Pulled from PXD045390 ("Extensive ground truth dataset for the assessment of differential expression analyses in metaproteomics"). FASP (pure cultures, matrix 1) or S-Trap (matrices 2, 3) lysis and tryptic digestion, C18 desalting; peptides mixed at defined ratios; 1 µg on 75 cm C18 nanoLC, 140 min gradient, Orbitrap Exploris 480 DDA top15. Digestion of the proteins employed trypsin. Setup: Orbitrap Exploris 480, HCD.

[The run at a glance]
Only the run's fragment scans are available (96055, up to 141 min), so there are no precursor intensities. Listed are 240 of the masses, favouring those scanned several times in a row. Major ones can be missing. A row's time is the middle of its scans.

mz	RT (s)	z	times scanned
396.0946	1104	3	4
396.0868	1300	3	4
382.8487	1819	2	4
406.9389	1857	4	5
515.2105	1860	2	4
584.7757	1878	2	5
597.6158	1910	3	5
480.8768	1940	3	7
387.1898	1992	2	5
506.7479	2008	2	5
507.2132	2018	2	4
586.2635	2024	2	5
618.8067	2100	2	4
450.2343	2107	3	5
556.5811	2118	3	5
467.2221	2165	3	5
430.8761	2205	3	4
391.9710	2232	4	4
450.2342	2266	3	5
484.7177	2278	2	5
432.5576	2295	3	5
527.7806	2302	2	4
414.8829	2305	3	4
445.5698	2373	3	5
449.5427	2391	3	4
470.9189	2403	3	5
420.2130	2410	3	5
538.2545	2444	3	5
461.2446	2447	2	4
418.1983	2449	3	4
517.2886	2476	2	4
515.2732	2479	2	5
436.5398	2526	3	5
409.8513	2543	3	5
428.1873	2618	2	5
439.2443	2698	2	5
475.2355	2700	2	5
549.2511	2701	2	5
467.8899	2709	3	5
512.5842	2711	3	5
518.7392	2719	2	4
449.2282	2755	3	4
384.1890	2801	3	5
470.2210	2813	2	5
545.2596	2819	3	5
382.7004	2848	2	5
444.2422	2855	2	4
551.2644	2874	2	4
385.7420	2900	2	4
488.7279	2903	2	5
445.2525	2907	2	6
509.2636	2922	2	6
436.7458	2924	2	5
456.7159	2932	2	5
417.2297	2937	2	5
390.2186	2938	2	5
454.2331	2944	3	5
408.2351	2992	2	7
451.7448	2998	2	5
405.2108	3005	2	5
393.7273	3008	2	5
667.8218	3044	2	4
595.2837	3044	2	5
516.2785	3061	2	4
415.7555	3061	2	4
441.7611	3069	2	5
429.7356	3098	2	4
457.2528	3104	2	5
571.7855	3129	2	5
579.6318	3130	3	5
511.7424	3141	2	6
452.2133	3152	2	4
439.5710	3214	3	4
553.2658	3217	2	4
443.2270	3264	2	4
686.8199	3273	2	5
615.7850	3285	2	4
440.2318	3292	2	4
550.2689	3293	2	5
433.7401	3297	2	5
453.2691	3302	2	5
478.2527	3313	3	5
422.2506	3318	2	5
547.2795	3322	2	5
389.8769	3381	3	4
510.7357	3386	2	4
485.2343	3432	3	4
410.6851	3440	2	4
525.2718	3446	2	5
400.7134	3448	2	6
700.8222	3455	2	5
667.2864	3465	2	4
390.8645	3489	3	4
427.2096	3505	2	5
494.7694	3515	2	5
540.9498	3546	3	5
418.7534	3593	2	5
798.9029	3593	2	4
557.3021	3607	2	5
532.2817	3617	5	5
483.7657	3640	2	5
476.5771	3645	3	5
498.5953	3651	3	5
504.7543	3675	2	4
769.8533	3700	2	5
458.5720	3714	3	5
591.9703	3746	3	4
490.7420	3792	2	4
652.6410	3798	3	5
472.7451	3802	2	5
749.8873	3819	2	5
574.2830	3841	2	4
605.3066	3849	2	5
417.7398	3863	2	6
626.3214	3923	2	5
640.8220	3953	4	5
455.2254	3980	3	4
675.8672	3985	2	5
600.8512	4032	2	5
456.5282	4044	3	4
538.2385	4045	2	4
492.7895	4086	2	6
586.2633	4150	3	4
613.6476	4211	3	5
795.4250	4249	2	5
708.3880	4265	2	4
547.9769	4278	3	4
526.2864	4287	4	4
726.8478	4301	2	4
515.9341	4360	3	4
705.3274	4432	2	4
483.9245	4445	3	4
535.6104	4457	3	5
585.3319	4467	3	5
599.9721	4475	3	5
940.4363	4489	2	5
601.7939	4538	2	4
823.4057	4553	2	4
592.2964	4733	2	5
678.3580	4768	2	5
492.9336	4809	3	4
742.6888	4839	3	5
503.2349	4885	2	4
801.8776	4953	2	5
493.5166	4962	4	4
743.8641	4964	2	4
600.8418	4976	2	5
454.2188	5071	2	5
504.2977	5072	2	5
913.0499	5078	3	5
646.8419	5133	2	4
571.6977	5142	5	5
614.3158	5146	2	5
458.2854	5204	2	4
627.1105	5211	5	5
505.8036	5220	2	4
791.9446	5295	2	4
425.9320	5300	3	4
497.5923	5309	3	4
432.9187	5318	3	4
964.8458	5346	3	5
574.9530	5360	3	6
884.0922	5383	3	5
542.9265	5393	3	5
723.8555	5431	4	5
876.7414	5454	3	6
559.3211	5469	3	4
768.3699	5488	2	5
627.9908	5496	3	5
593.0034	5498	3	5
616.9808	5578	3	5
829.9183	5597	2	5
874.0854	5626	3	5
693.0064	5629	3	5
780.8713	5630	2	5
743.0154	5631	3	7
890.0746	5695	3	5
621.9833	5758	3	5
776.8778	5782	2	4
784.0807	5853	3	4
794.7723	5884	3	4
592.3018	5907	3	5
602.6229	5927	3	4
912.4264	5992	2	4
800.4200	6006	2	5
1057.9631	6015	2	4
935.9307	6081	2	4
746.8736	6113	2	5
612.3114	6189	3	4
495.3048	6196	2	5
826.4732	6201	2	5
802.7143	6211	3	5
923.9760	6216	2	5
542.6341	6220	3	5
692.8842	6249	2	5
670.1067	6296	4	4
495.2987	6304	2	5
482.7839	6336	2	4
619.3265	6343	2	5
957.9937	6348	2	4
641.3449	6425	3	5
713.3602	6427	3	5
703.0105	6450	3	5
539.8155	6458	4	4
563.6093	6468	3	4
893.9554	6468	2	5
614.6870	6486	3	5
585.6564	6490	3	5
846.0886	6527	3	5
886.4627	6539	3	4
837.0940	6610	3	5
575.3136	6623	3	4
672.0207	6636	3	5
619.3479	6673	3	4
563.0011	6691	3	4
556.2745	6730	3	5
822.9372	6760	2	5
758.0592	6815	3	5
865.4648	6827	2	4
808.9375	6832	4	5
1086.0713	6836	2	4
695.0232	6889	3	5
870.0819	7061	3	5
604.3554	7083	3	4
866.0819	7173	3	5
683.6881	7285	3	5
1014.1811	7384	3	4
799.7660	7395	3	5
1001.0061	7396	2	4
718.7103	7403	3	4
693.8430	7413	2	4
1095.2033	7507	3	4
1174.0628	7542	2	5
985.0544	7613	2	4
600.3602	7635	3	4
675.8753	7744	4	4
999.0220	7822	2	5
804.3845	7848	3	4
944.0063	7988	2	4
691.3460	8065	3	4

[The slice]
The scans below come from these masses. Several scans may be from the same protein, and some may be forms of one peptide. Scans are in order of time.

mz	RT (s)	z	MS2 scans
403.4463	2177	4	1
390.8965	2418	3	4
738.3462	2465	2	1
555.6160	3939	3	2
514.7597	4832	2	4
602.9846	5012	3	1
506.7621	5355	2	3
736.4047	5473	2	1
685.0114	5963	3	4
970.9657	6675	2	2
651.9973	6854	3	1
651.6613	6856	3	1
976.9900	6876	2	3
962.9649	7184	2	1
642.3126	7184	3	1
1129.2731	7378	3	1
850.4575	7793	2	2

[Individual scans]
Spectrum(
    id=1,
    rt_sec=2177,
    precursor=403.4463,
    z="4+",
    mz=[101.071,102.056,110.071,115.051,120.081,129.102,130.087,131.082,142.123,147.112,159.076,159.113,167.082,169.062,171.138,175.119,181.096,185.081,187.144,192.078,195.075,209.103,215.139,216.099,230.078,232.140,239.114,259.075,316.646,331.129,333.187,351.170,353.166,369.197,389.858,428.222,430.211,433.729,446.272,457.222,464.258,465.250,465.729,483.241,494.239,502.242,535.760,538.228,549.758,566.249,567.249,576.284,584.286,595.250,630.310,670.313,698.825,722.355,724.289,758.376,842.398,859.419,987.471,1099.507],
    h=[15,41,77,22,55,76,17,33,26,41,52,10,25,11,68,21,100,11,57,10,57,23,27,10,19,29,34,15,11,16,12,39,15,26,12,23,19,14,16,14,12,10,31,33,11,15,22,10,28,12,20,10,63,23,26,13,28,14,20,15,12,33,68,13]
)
Proposed sequence: none found

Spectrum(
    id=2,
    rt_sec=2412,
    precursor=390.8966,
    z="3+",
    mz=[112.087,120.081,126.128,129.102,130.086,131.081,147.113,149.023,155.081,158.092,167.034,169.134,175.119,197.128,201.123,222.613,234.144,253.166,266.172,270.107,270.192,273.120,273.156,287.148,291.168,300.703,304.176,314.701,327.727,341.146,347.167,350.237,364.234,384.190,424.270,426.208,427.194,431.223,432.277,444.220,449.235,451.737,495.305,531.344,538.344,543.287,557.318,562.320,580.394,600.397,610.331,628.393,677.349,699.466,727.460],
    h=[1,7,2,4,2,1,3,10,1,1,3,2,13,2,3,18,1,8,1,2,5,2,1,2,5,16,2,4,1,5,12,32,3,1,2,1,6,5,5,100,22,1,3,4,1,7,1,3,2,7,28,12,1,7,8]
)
Proposed sequence: FRKPVVPGDR (0.99)
Fragment ions: 175.12: y1 +R; 347.17: y3 +GD; 444.22: y4 +P; 222.61: y4^2+; 543.29: y5 +V; 304.18: b2 +FR; 628.39: b5 +KPV; 314.70: b5^2+; 727.46: b6 +V; 364.23: b6^2+; 158.09: y1-NH3; 273.12: y2-NH3; 426.21: y4-H2O; 427.19: y4-NH3; 287.15: b2-NH3; 600.40: a5; 699.47: a6; 155.08: int. PG; 169.13: int. PV-CO; 197.13: int. PV; 270.11: int. PGD; 112.09: imm. R-NH3; 120.08: imm. F

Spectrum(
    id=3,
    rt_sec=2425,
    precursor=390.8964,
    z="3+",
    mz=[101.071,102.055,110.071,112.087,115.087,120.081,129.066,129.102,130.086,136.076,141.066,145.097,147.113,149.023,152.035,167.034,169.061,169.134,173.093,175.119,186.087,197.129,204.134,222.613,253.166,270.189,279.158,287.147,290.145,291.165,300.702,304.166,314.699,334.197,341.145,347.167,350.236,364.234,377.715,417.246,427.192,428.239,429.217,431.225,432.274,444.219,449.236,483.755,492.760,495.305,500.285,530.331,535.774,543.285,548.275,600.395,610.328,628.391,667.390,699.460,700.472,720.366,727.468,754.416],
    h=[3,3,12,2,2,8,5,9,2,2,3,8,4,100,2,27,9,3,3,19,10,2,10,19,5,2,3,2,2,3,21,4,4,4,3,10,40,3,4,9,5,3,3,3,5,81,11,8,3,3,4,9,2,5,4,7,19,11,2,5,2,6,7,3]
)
Same precursor as scan 2 and at about the same time. The peaks in common include scan 2's b5, b5^2+, b6^2+, y1, y3, y4, y4^2+ and y5.
Proposed sequence: FRKPVVPGDR (0.99)
Fragment ions: 175.12: y1 +R; 290.15: y2 +D; 347.17: y3 +G; 444.22: y4 +P; 222.61: y4^2+; 543.29: y5 +V; 432.27: b3 +FRK; 628.39: b5 +PV; 314.70: b5^2+; 364.23: b6^2+ +V; 427.19: y4-NH3; 287.15: b2-NH3; 600.40: a5; 112.09: imm. R-NH3; 120.08: imm. F

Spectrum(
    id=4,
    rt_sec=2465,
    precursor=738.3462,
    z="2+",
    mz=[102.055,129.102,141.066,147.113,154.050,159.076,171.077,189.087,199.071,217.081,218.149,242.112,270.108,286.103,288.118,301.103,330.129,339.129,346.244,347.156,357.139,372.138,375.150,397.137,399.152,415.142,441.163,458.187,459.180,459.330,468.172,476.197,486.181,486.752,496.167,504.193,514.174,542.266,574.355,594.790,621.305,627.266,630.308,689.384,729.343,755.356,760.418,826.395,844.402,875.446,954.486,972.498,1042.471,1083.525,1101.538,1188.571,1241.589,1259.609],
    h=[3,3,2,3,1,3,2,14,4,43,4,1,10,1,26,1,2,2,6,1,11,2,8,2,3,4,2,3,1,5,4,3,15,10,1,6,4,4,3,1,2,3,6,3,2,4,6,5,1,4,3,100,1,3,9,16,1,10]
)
Proposed sequence: unidentified

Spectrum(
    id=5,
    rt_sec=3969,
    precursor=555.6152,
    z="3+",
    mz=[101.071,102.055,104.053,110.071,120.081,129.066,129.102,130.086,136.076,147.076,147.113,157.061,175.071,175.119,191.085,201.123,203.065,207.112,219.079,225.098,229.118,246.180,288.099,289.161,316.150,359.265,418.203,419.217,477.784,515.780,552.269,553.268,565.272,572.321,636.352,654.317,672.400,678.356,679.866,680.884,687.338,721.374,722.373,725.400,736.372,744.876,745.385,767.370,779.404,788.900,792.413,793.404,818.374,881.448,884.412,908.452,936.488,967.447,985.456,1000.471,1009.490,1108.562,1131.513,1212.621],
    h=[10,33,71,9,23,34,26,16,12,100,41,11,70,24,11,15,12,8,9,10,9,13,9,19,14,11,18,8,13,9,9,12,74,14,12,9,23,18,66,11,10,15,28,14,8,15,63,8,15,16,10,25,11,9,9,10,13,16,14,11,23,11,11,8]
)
Proposed sequence: SSMSQISRDPTDLVK via the M+1 peak (0.90)
Fragment ions: 147.11: y1 +K; 246.18: y2 +V; 359.27: y3 +L; 515.78: y9^2+; 572.32: y10^2+ +I; 636.35: y11^2+ +Q; 679.87: y12^2+ +S; 745.39: y13^2+ +M; 788.90: y14^2+ +S; 175.07: b2 +SS; 129.10: y1-H2O; 130.09: y1-NH3; 157.06: b2-H2O; 288.10: b3-H2O; 147.08: a2; 191.09: int. SM-CO; 201.12: int. IS; 219.08: int. SM; 229.12: int. DL; 101.07: imm. Q; 104.05: imm. M
Likely also present: SSGVSHVTETIFENR [z=3] - 175.12: y1; 289.16: y2; 418.20: y3; 565.27: y4; 654.32: b7; 678.36: y5; 779.40: y6; 884.41: b9; 985.46: b10; 1009.49: y8; 1108.56: y9

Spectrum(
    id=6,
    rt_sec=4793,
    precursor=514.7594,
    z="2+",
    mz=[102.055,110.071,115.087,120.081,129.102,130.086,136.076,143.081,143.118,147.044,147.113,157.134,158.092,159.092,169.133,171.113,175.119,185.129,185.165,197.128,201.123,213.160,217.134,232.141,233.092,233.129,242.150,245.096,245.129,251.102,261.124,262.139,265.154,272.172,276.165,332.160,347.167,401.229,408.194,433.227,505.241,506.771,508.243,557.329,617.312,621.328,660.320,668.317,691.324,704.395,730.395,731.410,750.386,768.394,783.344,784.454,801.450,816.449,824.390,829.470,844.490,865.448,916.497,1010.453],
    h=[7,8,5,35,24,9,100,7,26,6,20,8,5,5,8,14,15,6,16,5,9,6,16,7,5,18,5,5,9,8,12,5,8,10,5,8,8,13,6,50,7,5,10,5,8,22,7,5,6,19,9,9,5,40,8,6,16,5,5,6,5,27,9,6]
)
Proposed sequence: YPFLM(ox)VDK (0.99)
Fragment ions: 147.11: y1 +K; 262.14: y2 +D; 508.24: y4 +M(ox)V; 621.33: y5 +L; 768.39: y6 +F; 865.45: y7 +P; 433.23: y7^2+; 261.12: b2 +YP; 408.19: b3 +F; 668.32: b5 +LM(ox); 129.10: y1-H2O; 130.09: y1-NH3; 557.33: y5-CH4SO; 704.40: y6-CH4SO; 750.39: y6-H2O; 801.45: y7-CH4SO; 401.23: y7-CH4SO^2+; 233.13: a2; 217.13: int. PF-CO; 245.13: int. PF; 120.08: imm. F; 136.08: imm. Y

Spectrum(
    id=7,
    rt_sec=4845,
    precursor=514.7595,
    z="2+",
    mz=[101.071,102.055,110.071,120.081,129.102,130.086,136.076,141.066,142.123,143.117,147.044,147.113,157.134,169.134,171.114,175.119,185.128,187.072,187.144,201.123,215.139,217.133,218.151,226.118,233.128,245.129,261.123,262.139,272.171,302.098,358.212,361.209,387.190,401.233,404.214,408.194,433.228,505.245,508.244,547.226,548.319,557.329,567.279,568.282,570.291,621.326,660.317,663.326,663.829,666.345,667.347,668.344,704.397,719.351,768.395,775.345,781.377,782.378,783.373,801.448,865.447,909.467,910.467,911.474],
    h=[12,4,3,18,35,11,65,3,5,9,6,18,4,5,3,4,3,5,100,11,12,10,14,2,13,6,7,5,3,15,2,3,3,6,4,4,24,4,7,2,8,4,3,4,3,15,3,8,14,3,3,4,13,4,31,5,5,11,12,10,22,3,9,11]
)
The same precursor as scan 6. The peaks in common include that scan's b3, y1, y2, y4, y5, y6, y7 and y7^2+.
Proposed sequence: YPFLM(ox)VDK (0.99)
Fragment ions: 147.11: y1 +K; 262.14: y2 +D; 361.21: y3 +V; 508.24: y4 +M(ox); 621.33: y5 +L; 768.40: y6 +F; 865.45: y7 +P; 433.23: y7^2+; 261.12: b2 +YP; 408.19: b3 +F; 129.10: y1-H2O; 130.09: y1-NH3; 557.33: y5-CH4SO; 704.40: y6-CH4SO; 801.45: y7-CH4SO; 233.13: a2; 358.21: int. PFL; 505.25: int. PFLM(ox); 120.08: imm. F; 136.08: imm. Y
Likely also present: TIADDIKDVYGEAK [z=3] - 215.14: b2; 218.15: y2; 404.21: y4; 567.28: y5; 666.35: y6; 781.38: y7; 909.47: y8

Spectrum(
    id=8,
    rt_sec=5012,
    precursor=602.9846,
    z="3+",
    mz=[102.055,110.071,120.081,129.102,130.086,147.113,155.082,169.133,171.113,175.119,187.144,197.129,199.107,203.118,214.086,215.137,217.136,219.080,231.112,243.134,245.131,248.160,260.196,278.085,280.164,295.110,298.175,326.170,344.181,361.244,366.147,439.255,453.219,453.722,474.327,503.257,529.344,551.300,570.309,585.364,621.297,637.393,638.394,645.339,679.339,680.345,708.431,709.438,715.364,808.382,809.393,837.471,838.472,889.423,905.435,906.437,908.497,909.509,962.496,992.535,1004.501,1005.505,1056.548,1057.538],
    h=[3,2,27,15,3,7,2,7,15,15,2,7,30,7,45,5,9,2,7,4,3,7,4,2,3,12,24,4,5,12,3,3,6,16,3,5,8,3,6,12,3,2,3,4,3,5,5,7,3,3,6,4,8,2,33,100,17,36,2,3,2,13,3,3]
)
Proposed sequence: none found
Seems to contain ions of: FM(ox)AEAYILTK [z=2] - 147.11: y1; 248.16: y2; 295.11: b2; 361.24: y3; 366.15: b3; 474.33: y4; 637.39: y5; 708.43: y6; 837.47: y7

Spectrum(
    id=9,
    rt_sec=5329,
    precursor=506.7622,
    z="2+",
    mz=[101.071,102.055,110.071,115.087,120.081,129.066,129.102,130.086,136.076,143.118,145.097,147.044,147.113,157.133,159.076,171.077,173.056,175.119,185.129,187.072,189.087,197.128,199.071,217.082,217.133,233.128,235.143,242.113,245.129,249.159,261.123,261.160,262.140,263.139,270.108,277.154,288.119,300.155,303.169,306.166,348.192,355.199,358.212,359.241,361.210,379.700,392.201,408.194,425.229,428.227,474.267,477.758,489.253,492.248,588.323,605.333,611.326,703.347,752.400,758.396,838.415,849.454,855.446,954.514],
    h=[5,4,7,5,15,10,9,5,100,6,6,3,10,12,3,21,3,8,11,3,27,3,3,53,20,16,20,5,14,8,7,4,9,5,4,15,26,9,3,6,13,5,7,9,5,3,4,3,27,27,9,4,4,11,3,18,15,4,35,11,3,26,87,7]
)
Compared with scan 6, this peptide measures about 15.99 Da lighter. Recurring here: scan 6's b2, b3, y1 and y2. Moved by the same mass, divided by the ion's charge: that scan's y4 to 492.25, y5 to 605.33, y6 to 752.40, y7 to 849.45, y7^2+ to 425.23.
Proposed sequence: YPFLMVDK (0.99)
Fragment ions: 147.11: y1 +K; 262.14: y2 +D; 361.21: y3 +V; 492.25: y4 +M; 605.33: y5 +L; 303.17: y5^2+; 752.40: y6 +F; 849.45: y7 +P; 425.23: y7^2+; 261.12: b2 +YP; 408.19: b3 +F; 129.10: y1-H2O; 130.09: y1-NH3; 233.13: a2; 358.21: int. PFL; 392.20: int. FLM; 489.25: int. PFLM; 588.32: int. PFLMV; 703.35: int. PFLMVD; 120.08: imm. F; 136.08: imm. Y

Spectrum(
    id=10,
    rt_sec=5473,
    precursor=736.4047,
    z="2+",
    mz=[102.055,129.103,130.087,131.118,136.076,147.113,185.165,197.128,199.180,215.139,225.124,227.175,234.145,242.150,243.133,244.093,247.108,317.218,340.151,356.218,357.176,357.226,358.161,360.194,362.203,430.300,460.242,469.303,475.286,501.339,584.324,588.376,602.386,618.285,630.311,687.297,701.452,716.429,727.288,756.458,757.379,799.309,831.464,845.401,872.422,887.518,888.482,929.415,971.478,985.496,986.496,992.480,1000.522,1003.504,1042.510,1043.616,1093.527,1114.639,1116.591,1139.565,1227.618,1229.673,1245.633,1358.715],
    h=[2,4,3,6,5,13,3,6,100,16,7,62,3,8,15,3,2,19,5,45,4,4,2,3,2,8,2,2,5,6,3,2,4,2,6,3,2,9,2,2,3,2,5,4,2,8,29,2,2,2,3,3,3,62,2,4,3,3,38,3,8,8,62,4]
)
Proposed sequence: IIEIDGDNTAIGIK (0.99)
Fragment ions: 147.11: y1 +K; 317.22: y3 +GI; 430.30: y4 +I; 501.34: y5 +A; 602.39: y6 +T; 716.43: y7 +N; 831.46: y8 +D; 888.48: y9 +G; 1003.50: y10 +D; 1116.59: y11 +I; 1245.63: y12 +E; 1358.72: y13 +I; 227.18: b2 +II; 356.22: b3 +E; 469.30: b4 +I; 584.32: b5 +D; 1042.51: b10; 129.10: y1-H2O; 130.09: y1-NH3; 985.50: y10-H2O; 1227.62: y12-H2O; 199.18: a2; 215.14: int. IE-CO; 225.12: int. IE-H2O; 242.15: int. AIG; 243.13: int. IE; 340.15: int. EID-H2O; 358.16: int. EID; 102.06: imm. E

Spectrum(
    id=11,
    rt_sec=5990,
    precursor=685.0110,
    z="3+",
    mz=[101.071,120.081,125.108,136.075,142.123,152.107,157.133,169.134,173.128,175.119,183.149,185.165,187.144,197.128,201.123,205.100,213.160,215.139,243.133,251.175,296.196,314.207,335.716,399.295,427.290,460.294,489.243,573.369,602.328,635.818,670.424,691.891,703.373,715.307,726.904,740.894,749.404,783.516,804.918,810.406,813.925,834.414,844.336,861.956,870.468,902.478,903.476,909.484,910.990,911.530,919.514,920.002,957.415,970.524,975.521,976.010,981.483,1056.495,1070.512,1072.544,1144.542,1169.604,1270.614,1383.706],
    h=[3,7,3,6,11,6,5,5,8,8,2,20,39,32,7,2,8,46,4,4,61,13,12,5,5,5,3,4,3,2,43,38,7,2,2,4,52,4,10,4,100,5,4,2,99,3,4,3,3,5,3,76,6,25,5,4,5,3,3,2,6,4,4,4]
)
Proposed sequence: KDGQPGNLVYFMTIENAR (0.90)
Fragment ions: 175.12: y1 +R; 489.24: y4 +ENA; 602.33: y5 +I; 703.37: y6 +T; 834.41: y7 +M; 981.48: y8 +F; 1144.54: y9 +Y; 810.41: b8; 909.48: b9 +V; 1072.54: b10 +Y; 101.07: imm. Q; 120.08: imm. F; 136.08: imm. Y

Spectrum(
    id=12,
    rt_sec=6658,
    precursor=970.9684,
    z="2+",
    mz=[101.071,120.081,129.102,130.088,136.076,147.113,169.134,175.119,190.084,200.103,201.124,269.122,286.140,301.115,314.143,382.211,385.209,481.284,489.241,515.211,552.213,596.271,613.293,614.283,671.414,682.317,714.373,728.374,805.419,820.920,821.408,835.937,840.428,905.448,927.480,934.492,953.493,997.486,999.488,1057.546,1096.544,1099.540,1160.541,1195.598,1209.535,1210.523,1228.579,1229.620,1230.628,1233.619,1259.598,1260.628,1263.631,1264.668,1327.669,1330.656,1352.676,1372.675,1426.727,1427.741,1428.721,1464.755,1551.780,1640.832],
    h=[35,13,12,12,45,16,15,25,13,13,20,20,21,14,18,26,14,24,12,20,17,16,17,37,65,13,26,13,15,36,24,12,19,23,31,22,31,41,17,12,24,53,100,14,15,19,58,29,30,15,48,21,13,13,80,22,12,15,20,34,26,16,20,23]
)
Proposed sequence: DGQPGNLVYFM(ox)TIENAR (0.90)
Fragment ions: 175.12: y1 +R; 489.24: y4 +ENA; 997.49: y8; 1160.54: y9 +Y; 1259.60: y10 +V; 1372.68: y11 +L; 1640.83: y14 +PGN; 820.92: y14^2+; 301.12: b3 +DGQ; 682.32: b7; 1096.54: y9-CH4SO; 552.21: b6-NH3; 269.12: int. PGN; 382.21: int. PGNL; 101.07: imm. Q; 120.08: imm. F; 136.08: imm. Y

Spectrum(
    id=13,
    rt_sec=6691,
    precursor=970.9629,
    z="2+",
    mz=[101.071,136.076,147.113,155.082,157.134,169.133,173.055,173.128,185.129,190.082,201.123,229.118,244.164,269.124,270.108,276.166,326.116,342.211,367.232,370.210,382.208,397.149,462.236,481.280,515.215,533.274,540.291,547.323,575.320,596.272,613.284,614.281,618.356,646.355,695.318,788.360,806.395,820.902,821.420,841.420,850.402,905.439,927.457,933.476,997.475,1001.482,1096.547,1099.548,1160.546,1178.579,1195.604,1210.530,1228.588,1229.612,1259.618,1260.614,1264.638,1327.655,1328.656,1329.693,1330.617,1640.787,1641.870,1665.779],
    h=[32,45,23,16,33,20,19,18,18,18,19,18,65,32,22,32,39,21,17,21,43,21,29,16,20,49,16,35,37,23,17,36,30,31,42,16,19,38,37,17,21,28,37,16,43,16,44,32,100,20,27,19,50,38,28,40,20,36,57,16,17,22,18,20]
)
Same precursor as scan 12. Recurring here: that scan's y8, y9, y10 and y14^2+.
Proposed sequence: DGQPGNLVYFM(ox)TIENAR (0.90)
Fragment ions: 850.40: y7; 997.48: y8 +F; 1160.55: y9 +Y; 1259.62: y10 +V; 1640.79: y14; 820.90: y14^2+; 173.06: b2 +DG; 933.48: y8-CH4SO; 1195.60: y10-CH4SO; 101.07: imm. Q; 136.08: imm. Y; 1260.61: y10 isotope

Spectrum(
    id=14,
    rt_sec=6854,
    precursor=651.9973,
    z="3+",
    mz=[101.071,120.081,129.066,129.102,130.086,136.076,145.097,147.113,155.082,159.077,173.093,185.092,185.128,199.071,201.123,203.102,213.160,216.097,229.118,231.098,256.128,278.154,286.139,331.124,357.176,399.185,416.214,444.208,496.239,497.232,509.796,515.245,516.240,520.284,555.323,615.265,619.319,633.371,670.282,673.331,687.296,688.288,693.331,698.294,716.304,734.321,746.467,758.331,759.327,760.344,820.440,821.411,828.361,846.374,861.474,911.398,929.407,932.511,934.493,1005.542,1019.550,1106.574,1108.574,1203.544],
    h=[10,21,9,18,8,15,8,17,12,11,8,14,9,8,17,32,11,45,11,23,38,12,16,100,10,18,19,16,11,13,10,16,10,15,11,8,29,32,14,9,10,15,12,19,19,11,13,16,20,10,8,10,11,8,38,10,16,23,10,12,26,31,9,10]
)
Proposed sequence: TEEATTTLSSADIIEIMK via the M+1 peak (0.99)
Fragment ions: 147.11: y1 +K; 278.15: y2 +M; 520.28: y4 +EI; 633.37: y5 +I; 861.47: y7 +DI; 932.51: y8 +A; 1019.55: y9 +S; 1106.57: y10 +S; 231.10: b2 +TE; 734.32: b7; 129.10: y1-H2O; 130.09: y1-NH3; 615.27: b6-H2O; 716.30: b7-H2O; 203.10: a2

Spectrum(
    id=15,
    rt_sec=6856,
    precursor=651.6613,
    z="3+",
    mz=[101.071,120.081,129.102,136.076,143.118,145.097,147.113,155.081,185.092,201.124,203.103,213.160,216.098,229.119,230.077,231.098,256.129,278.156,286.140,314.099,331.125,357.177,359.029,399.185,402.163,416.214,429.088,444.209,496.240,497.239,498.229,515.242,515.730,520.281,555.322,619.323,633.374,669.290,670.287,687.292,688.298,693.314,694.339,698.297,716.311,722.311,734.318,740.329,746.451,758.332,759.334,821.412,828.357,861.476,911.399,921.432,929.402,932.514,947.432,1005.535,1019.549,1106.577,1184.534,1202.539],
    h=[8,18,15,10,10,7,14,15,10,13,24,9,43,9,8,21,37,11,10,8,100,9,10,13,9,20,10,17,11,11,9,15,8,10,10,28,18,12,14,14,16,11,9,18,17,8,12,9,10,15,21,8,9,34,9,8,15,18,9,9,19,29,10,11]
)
Proposed sequence: TEEATTTLSSADIIEIMK (0.99)
Fragment ions: 147.11: y1 +K; 278.16: y2 +M; 520.28: y4 +EI; 746.45: y6 +II; 861.48: y7 +D; 932.51: y8 +A; 1019.55: y9 +S; 1106.58: y10 +S; 231.10: b2 +TE; 734.32: b7; 129.10: y1-H2O; 716.31: b7-H2O; 203.10: a2

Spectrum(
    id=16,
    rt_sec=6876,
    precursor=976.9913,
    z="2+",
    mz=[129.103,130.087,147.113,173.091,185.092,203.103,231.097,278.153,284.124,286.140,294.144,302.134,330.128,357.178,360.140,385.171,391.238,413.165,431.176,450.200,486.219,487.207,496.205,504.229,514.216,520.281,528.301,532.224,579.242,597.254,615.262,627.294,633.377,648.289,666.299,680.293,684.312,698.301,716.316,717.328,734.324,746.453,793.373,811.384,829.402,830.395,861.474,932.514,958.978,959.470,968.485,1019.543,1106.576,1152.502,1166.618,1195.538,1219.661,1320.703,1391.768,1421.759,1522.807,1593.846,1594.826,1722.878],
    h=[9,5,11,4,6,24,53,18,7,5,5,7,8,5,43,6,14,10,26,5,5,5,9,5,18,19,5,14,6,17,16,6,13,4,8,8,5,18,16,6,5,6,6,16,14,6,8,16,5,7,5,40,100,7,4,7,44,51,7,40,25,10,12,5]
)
Same neutral mass as scan 15, in a different charge state and at about the same time. Recurring here: scan 15's y1, y2, y4, y6, y7, y8, y9 and y10.
Proposed sequence: TEEATTTLSSADIIEIMK (0.99)
Fragment ions: 147.11: y1 +K; 278.15: y2 +M; 391.24: y3 +I; 520.28: y4 +E; 746.45: y6 +II; 861.47: y7 +D; 932.51: y8 +A; 1019.54: y9 +S; 1106.58: y10 +S; 1219.66: y11 +L; 1320.70: y12 +T; 1421.76: y13 +T; 1522.81: y14 +T; 1593.85: y15 +A; 1722.88: y16 +E; 231.10: b2 +TE; 360.14: b3 +E; 431.18: b4 +A; 532.22: b5 +T; 734.32: b7 +TT; 129.10: y1-H2O; 130.09: y1-NH3; 413.17: b4-H2O; 514.22: b5-H2O; 615.26: b6-H2O; 716.32: b7-H2O; 829.40: b8-H2O; 203.10: a2; 504.23: a5; 968.49: precursor-NH3^2+; 173.09: int. AT; 284.12: int. EAT-H2O; 302.13: int. EAT; 330.13: int. EEA

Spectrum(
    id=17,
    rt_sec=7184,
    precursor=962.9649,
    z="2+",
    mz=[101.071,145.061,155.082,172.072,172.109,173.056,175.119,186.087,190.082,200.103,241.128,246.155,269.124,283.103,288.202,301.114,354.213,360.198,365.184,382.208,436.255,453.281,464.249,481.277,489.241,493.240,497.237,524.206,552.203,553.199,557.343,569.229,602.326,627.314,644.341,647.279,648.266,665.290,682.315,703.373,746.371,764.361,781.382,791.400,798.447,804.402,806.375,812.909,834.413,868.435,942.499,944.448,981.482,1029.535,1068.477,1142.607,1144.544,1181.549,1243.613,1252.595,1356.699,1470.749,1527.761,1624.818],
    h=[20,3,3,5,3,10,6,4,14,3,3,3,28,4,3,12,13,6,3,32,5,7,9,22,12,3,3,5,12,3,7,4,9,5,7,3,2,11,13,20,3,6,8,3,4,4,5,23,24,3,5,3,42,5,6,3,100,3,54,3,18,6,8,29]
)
Against scan 13, this peptide measures about 16.00 Da lighter. The peaks in common include that scan's b2. Moved by the same mass: scan 13's y7 to 834.41, y8 to 981.48, y9 to 1144.54, y10 to 1243.61, y14 to 1624.82.
Proposed sequence: DGQPGNLVYFMTIENAR (0.99)
Fragment ions: 175.12: y1 +R; 246.16: y2 +A; 360.20: y3 +N; 489.24: y4 +E; 602.33: y5 +I; 703.37: y6 +T; 834.41: y7 +M; 981.48: y8 +F; 1144.54: y9 +Y; 1243.61: y10 +V; 1356.70: y11 +L; 1470.75: y12 +N; 1527.76: y13 +G; 1624.82: y14 +P; 812.91: y14^2+; 173.06: b2 +DG; 301.11: b3 +Q; 569.23: b6 +PGN; 682.32: b7 +L; 781.38: b8 +V; 944.45: b9 +Y; 804.40: y14-NH3^2+; 283.10: b3-H2O; 552.20: b6-NH3; 665.29: b7-NH3; 764.36: b8-NH3; 145.06: a2; 155.08: int. PG; 172.07: int. GN; 186.09: int. GQ; 269.12: int. PGN; 382.21: int. PGNL; 481.28: int. PGNLV; 644.34: int. PGNLVY; 101.07: imm. Q

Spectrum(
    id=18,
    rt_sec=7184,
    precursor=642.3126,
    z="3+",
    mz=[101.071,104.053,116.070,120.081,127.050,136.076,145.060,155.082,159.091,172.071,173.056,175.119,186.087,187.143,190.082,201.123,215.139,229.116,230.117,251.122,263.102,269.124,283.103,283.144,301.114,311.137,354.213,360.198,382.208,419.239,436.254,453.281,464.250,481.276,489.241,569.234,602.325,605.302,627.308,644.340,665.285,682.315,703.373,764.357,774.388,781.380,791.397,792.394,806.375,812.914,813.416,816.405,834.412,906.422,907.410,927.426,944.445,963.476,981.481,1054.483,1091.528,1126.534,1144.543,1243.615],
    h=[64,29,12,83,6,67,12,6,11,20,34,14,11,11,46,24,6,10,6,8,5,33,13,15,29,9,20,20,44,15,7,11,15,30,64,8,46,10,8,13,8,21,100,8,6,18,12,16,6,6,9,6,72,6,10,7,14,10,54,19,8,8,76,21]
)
The same neutral mass as scan 17, at another charge and at about the same time. Recurring here: scan 17's y4, y5, y6, y7, y8, y9, y10 and y14^2+.
Proposed sequence: DGQPGNLVYFMTIENAR (0.99)
Fragment ions: 175.12: y1 +R; 360.20: y3 +NA; 489.24: y4 +E; 602.33: y5 +I; 703.37: y6 +T; 834.41: y7 +M; 981.48: y8 +F; 1144.54: y9 +Y; 1243.62: y10 +V; 812.91: y14^2+; 173.06: b2 +DG; 301.11: b3 +Q; 569.23: b6 +PGN; 682.32: b7 +L; 781.38: b8 +V; 944.45: b9 +Y; 816.41: y7-H2O; 963.48: y8-H2O; 1126.53: y9-H2O; 283.10: b3-H2O; 665.29: b7-NH3; 764.36: b8-NH3; 927.43: b9-NH3; 145.06: a2; 155.08: int. PG; 172.07: int. GN; 186.09: int. GQ; 187.14: int. TI-CO; 215.14: int. TI; 269.12: int. PGN; 283.14: int. YF-CO; 311.14: int. YF; 382.21: int. PGNL; 481.28: int. PGNLV; 644.34: int. PGNLVY; 101.07: imm. Q; 104.05: imm. M; 120.08: imm. F; 136.08: imm. Y; 813.42: y14^2+ isotope

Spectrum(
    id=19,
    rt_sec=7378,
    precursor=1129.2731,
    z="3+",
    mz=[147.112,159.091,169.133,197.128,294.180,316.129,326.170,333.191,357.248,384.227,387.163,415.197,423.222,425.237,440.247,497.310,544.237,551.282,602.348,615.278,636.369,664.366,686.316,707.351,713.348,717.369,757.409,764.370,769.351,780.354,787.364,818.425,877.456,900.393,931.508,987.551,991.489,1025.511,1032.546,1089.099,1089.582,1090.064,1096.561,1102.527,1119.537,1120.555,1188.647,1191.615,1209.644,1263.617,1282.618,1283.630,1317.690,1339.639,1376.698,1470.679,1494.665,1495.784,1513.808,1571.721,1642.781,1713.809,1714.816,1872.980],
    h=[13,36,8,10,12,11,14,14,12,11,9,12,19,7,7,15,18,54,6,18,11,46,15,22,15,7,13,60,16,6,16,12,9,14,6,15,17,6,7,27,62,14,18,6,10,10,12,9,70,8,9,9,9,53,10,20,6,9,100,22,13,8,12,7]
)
Proposed sequence: ALAQLPQTDSALPPVEQIPVEVGTLTDSGTPIK (0.99)
Fragment ions: 147.11: y1 +K; 357.25: y3 +PI; 602.35: y6 +SGT; 717.37: y7 +D; 818.43: y8 +T; 931.51: y9 +L; 1032.55: y10 +T; 1089.58: y11 +G; 1188.65: y12 +V; 1317.69: y13 +E; 1513.81: y15 +PV; 757.41: y15^2+; 1089.10: y21^2+; 384.23: b4; 497.31: b5 +L; 1025.51: b10; 1096.56: b11 +A; 1209.64: b12 +L; 1872.98: b18; 1495.78: y15-H2O; 1191.62: b12-H2O; 294.18: int. PPV; 326.17: int. PVE; 423.22: int. PPVE; 425.24: int. PVEV; 440.25: int. LPQT; 551.28: int. PPVEQ; 664.37: int. PPVEQI
Likely also present: DLWEAATMGYQNIGPNYWK [z=2] - 333.19: y2; 415.20: b3; 544.24: b4; 615.28: b5; 686.32: b6; 707.35: y5; 764.37: y6; 787.36: b7; 877.46: y7; 1282.62: y10; 1339.64: y11; 1470.68: y12; 1571.72: y13; 1713.81: y15

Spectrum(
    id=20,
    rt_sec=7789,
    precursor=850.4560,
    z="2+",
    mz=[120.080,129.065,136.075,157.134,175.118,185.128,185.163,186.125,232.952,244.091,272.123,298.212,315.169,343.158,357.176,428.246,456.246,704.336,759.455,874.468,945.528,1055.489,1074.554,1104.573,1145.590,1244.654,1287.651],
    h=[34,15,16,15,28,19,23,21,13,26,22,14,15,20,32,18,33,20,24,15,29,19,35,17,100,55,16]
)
Proposed sequence: VDGALVAEADIGAMIVR (0.99)
Fragment ions: 175.12: y1 +R; 759.46: y7; 874.47: y8 +D; 945.53: y9 +A; 1074.55: y10 +E; 1145.59: y11 +A; 1244.65: y12 +V; 272.12: b3 +VDG; 343.16: b4 +A; 456.25: b5 +L; 428.25: a5; 129.07: int. GA; 157.13: int. AL-CO; 185.13: int. AL; 244.09: int. DGA; 357.18: int. DGAL

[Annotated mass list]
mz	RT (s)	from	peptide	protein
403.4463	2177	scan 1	unlabelled	-
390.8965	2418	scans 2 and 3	FRKPVVPGDR	fabZ
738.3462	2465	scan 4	unlabelled	-
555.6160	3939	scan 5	SSMSQISRDPTDLVK via the M+1 peak	-
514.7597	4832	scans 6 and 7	YPFLM(ox)VDK	fabZ
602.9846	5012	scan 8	unlabelled	-
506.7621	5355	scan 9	YPFLMVDK	fabZ
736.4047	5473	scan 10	IIEIDGDNTAIGIK	fabZ
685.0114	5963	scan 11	KDGQPGNLVYFMTIENAR	fabZ
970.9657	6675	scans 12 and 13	DGQPGNLVYFM(ox)TIENAR	fabZ
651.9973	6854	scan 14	TEEATTTLSSADIIEIMK via the M+1 peak	fabZ
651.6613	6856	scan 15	TEEATTTLSSADIIEIMK	fabZ
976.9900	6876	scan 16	TEEATTTLSSADIIEIMK	fabZ
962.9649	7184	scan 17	DGQPGNLVYFMTIENAR	fabZ
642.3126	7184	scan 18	DGQPGNLVYFMTIENAR	fabZ
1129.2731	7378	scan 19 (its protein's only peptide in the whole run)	ALAQLPQTDSALPPVEQIPVEVGTLTDSGTPIK	HlyD family secretion protein (Q1MCR5) (rests on one peptide)
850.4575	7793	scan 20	VDGALVAEADIGAMIVR	fabZ

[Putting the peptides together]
- Scans 2, 3, 6, 7, 9, 10, 11, 12, 13, 14, 15, 16, 17, 18 and 20: 7 peptides of 3-hydroxyacyl-[acyl-carrier-protein] dehydratase FabZ (fabZ, Q1MH45, Rhizobium johnstonii). These scans cover residues 2-19, 25-46, 85-112 and 135-151 of its 155 residues.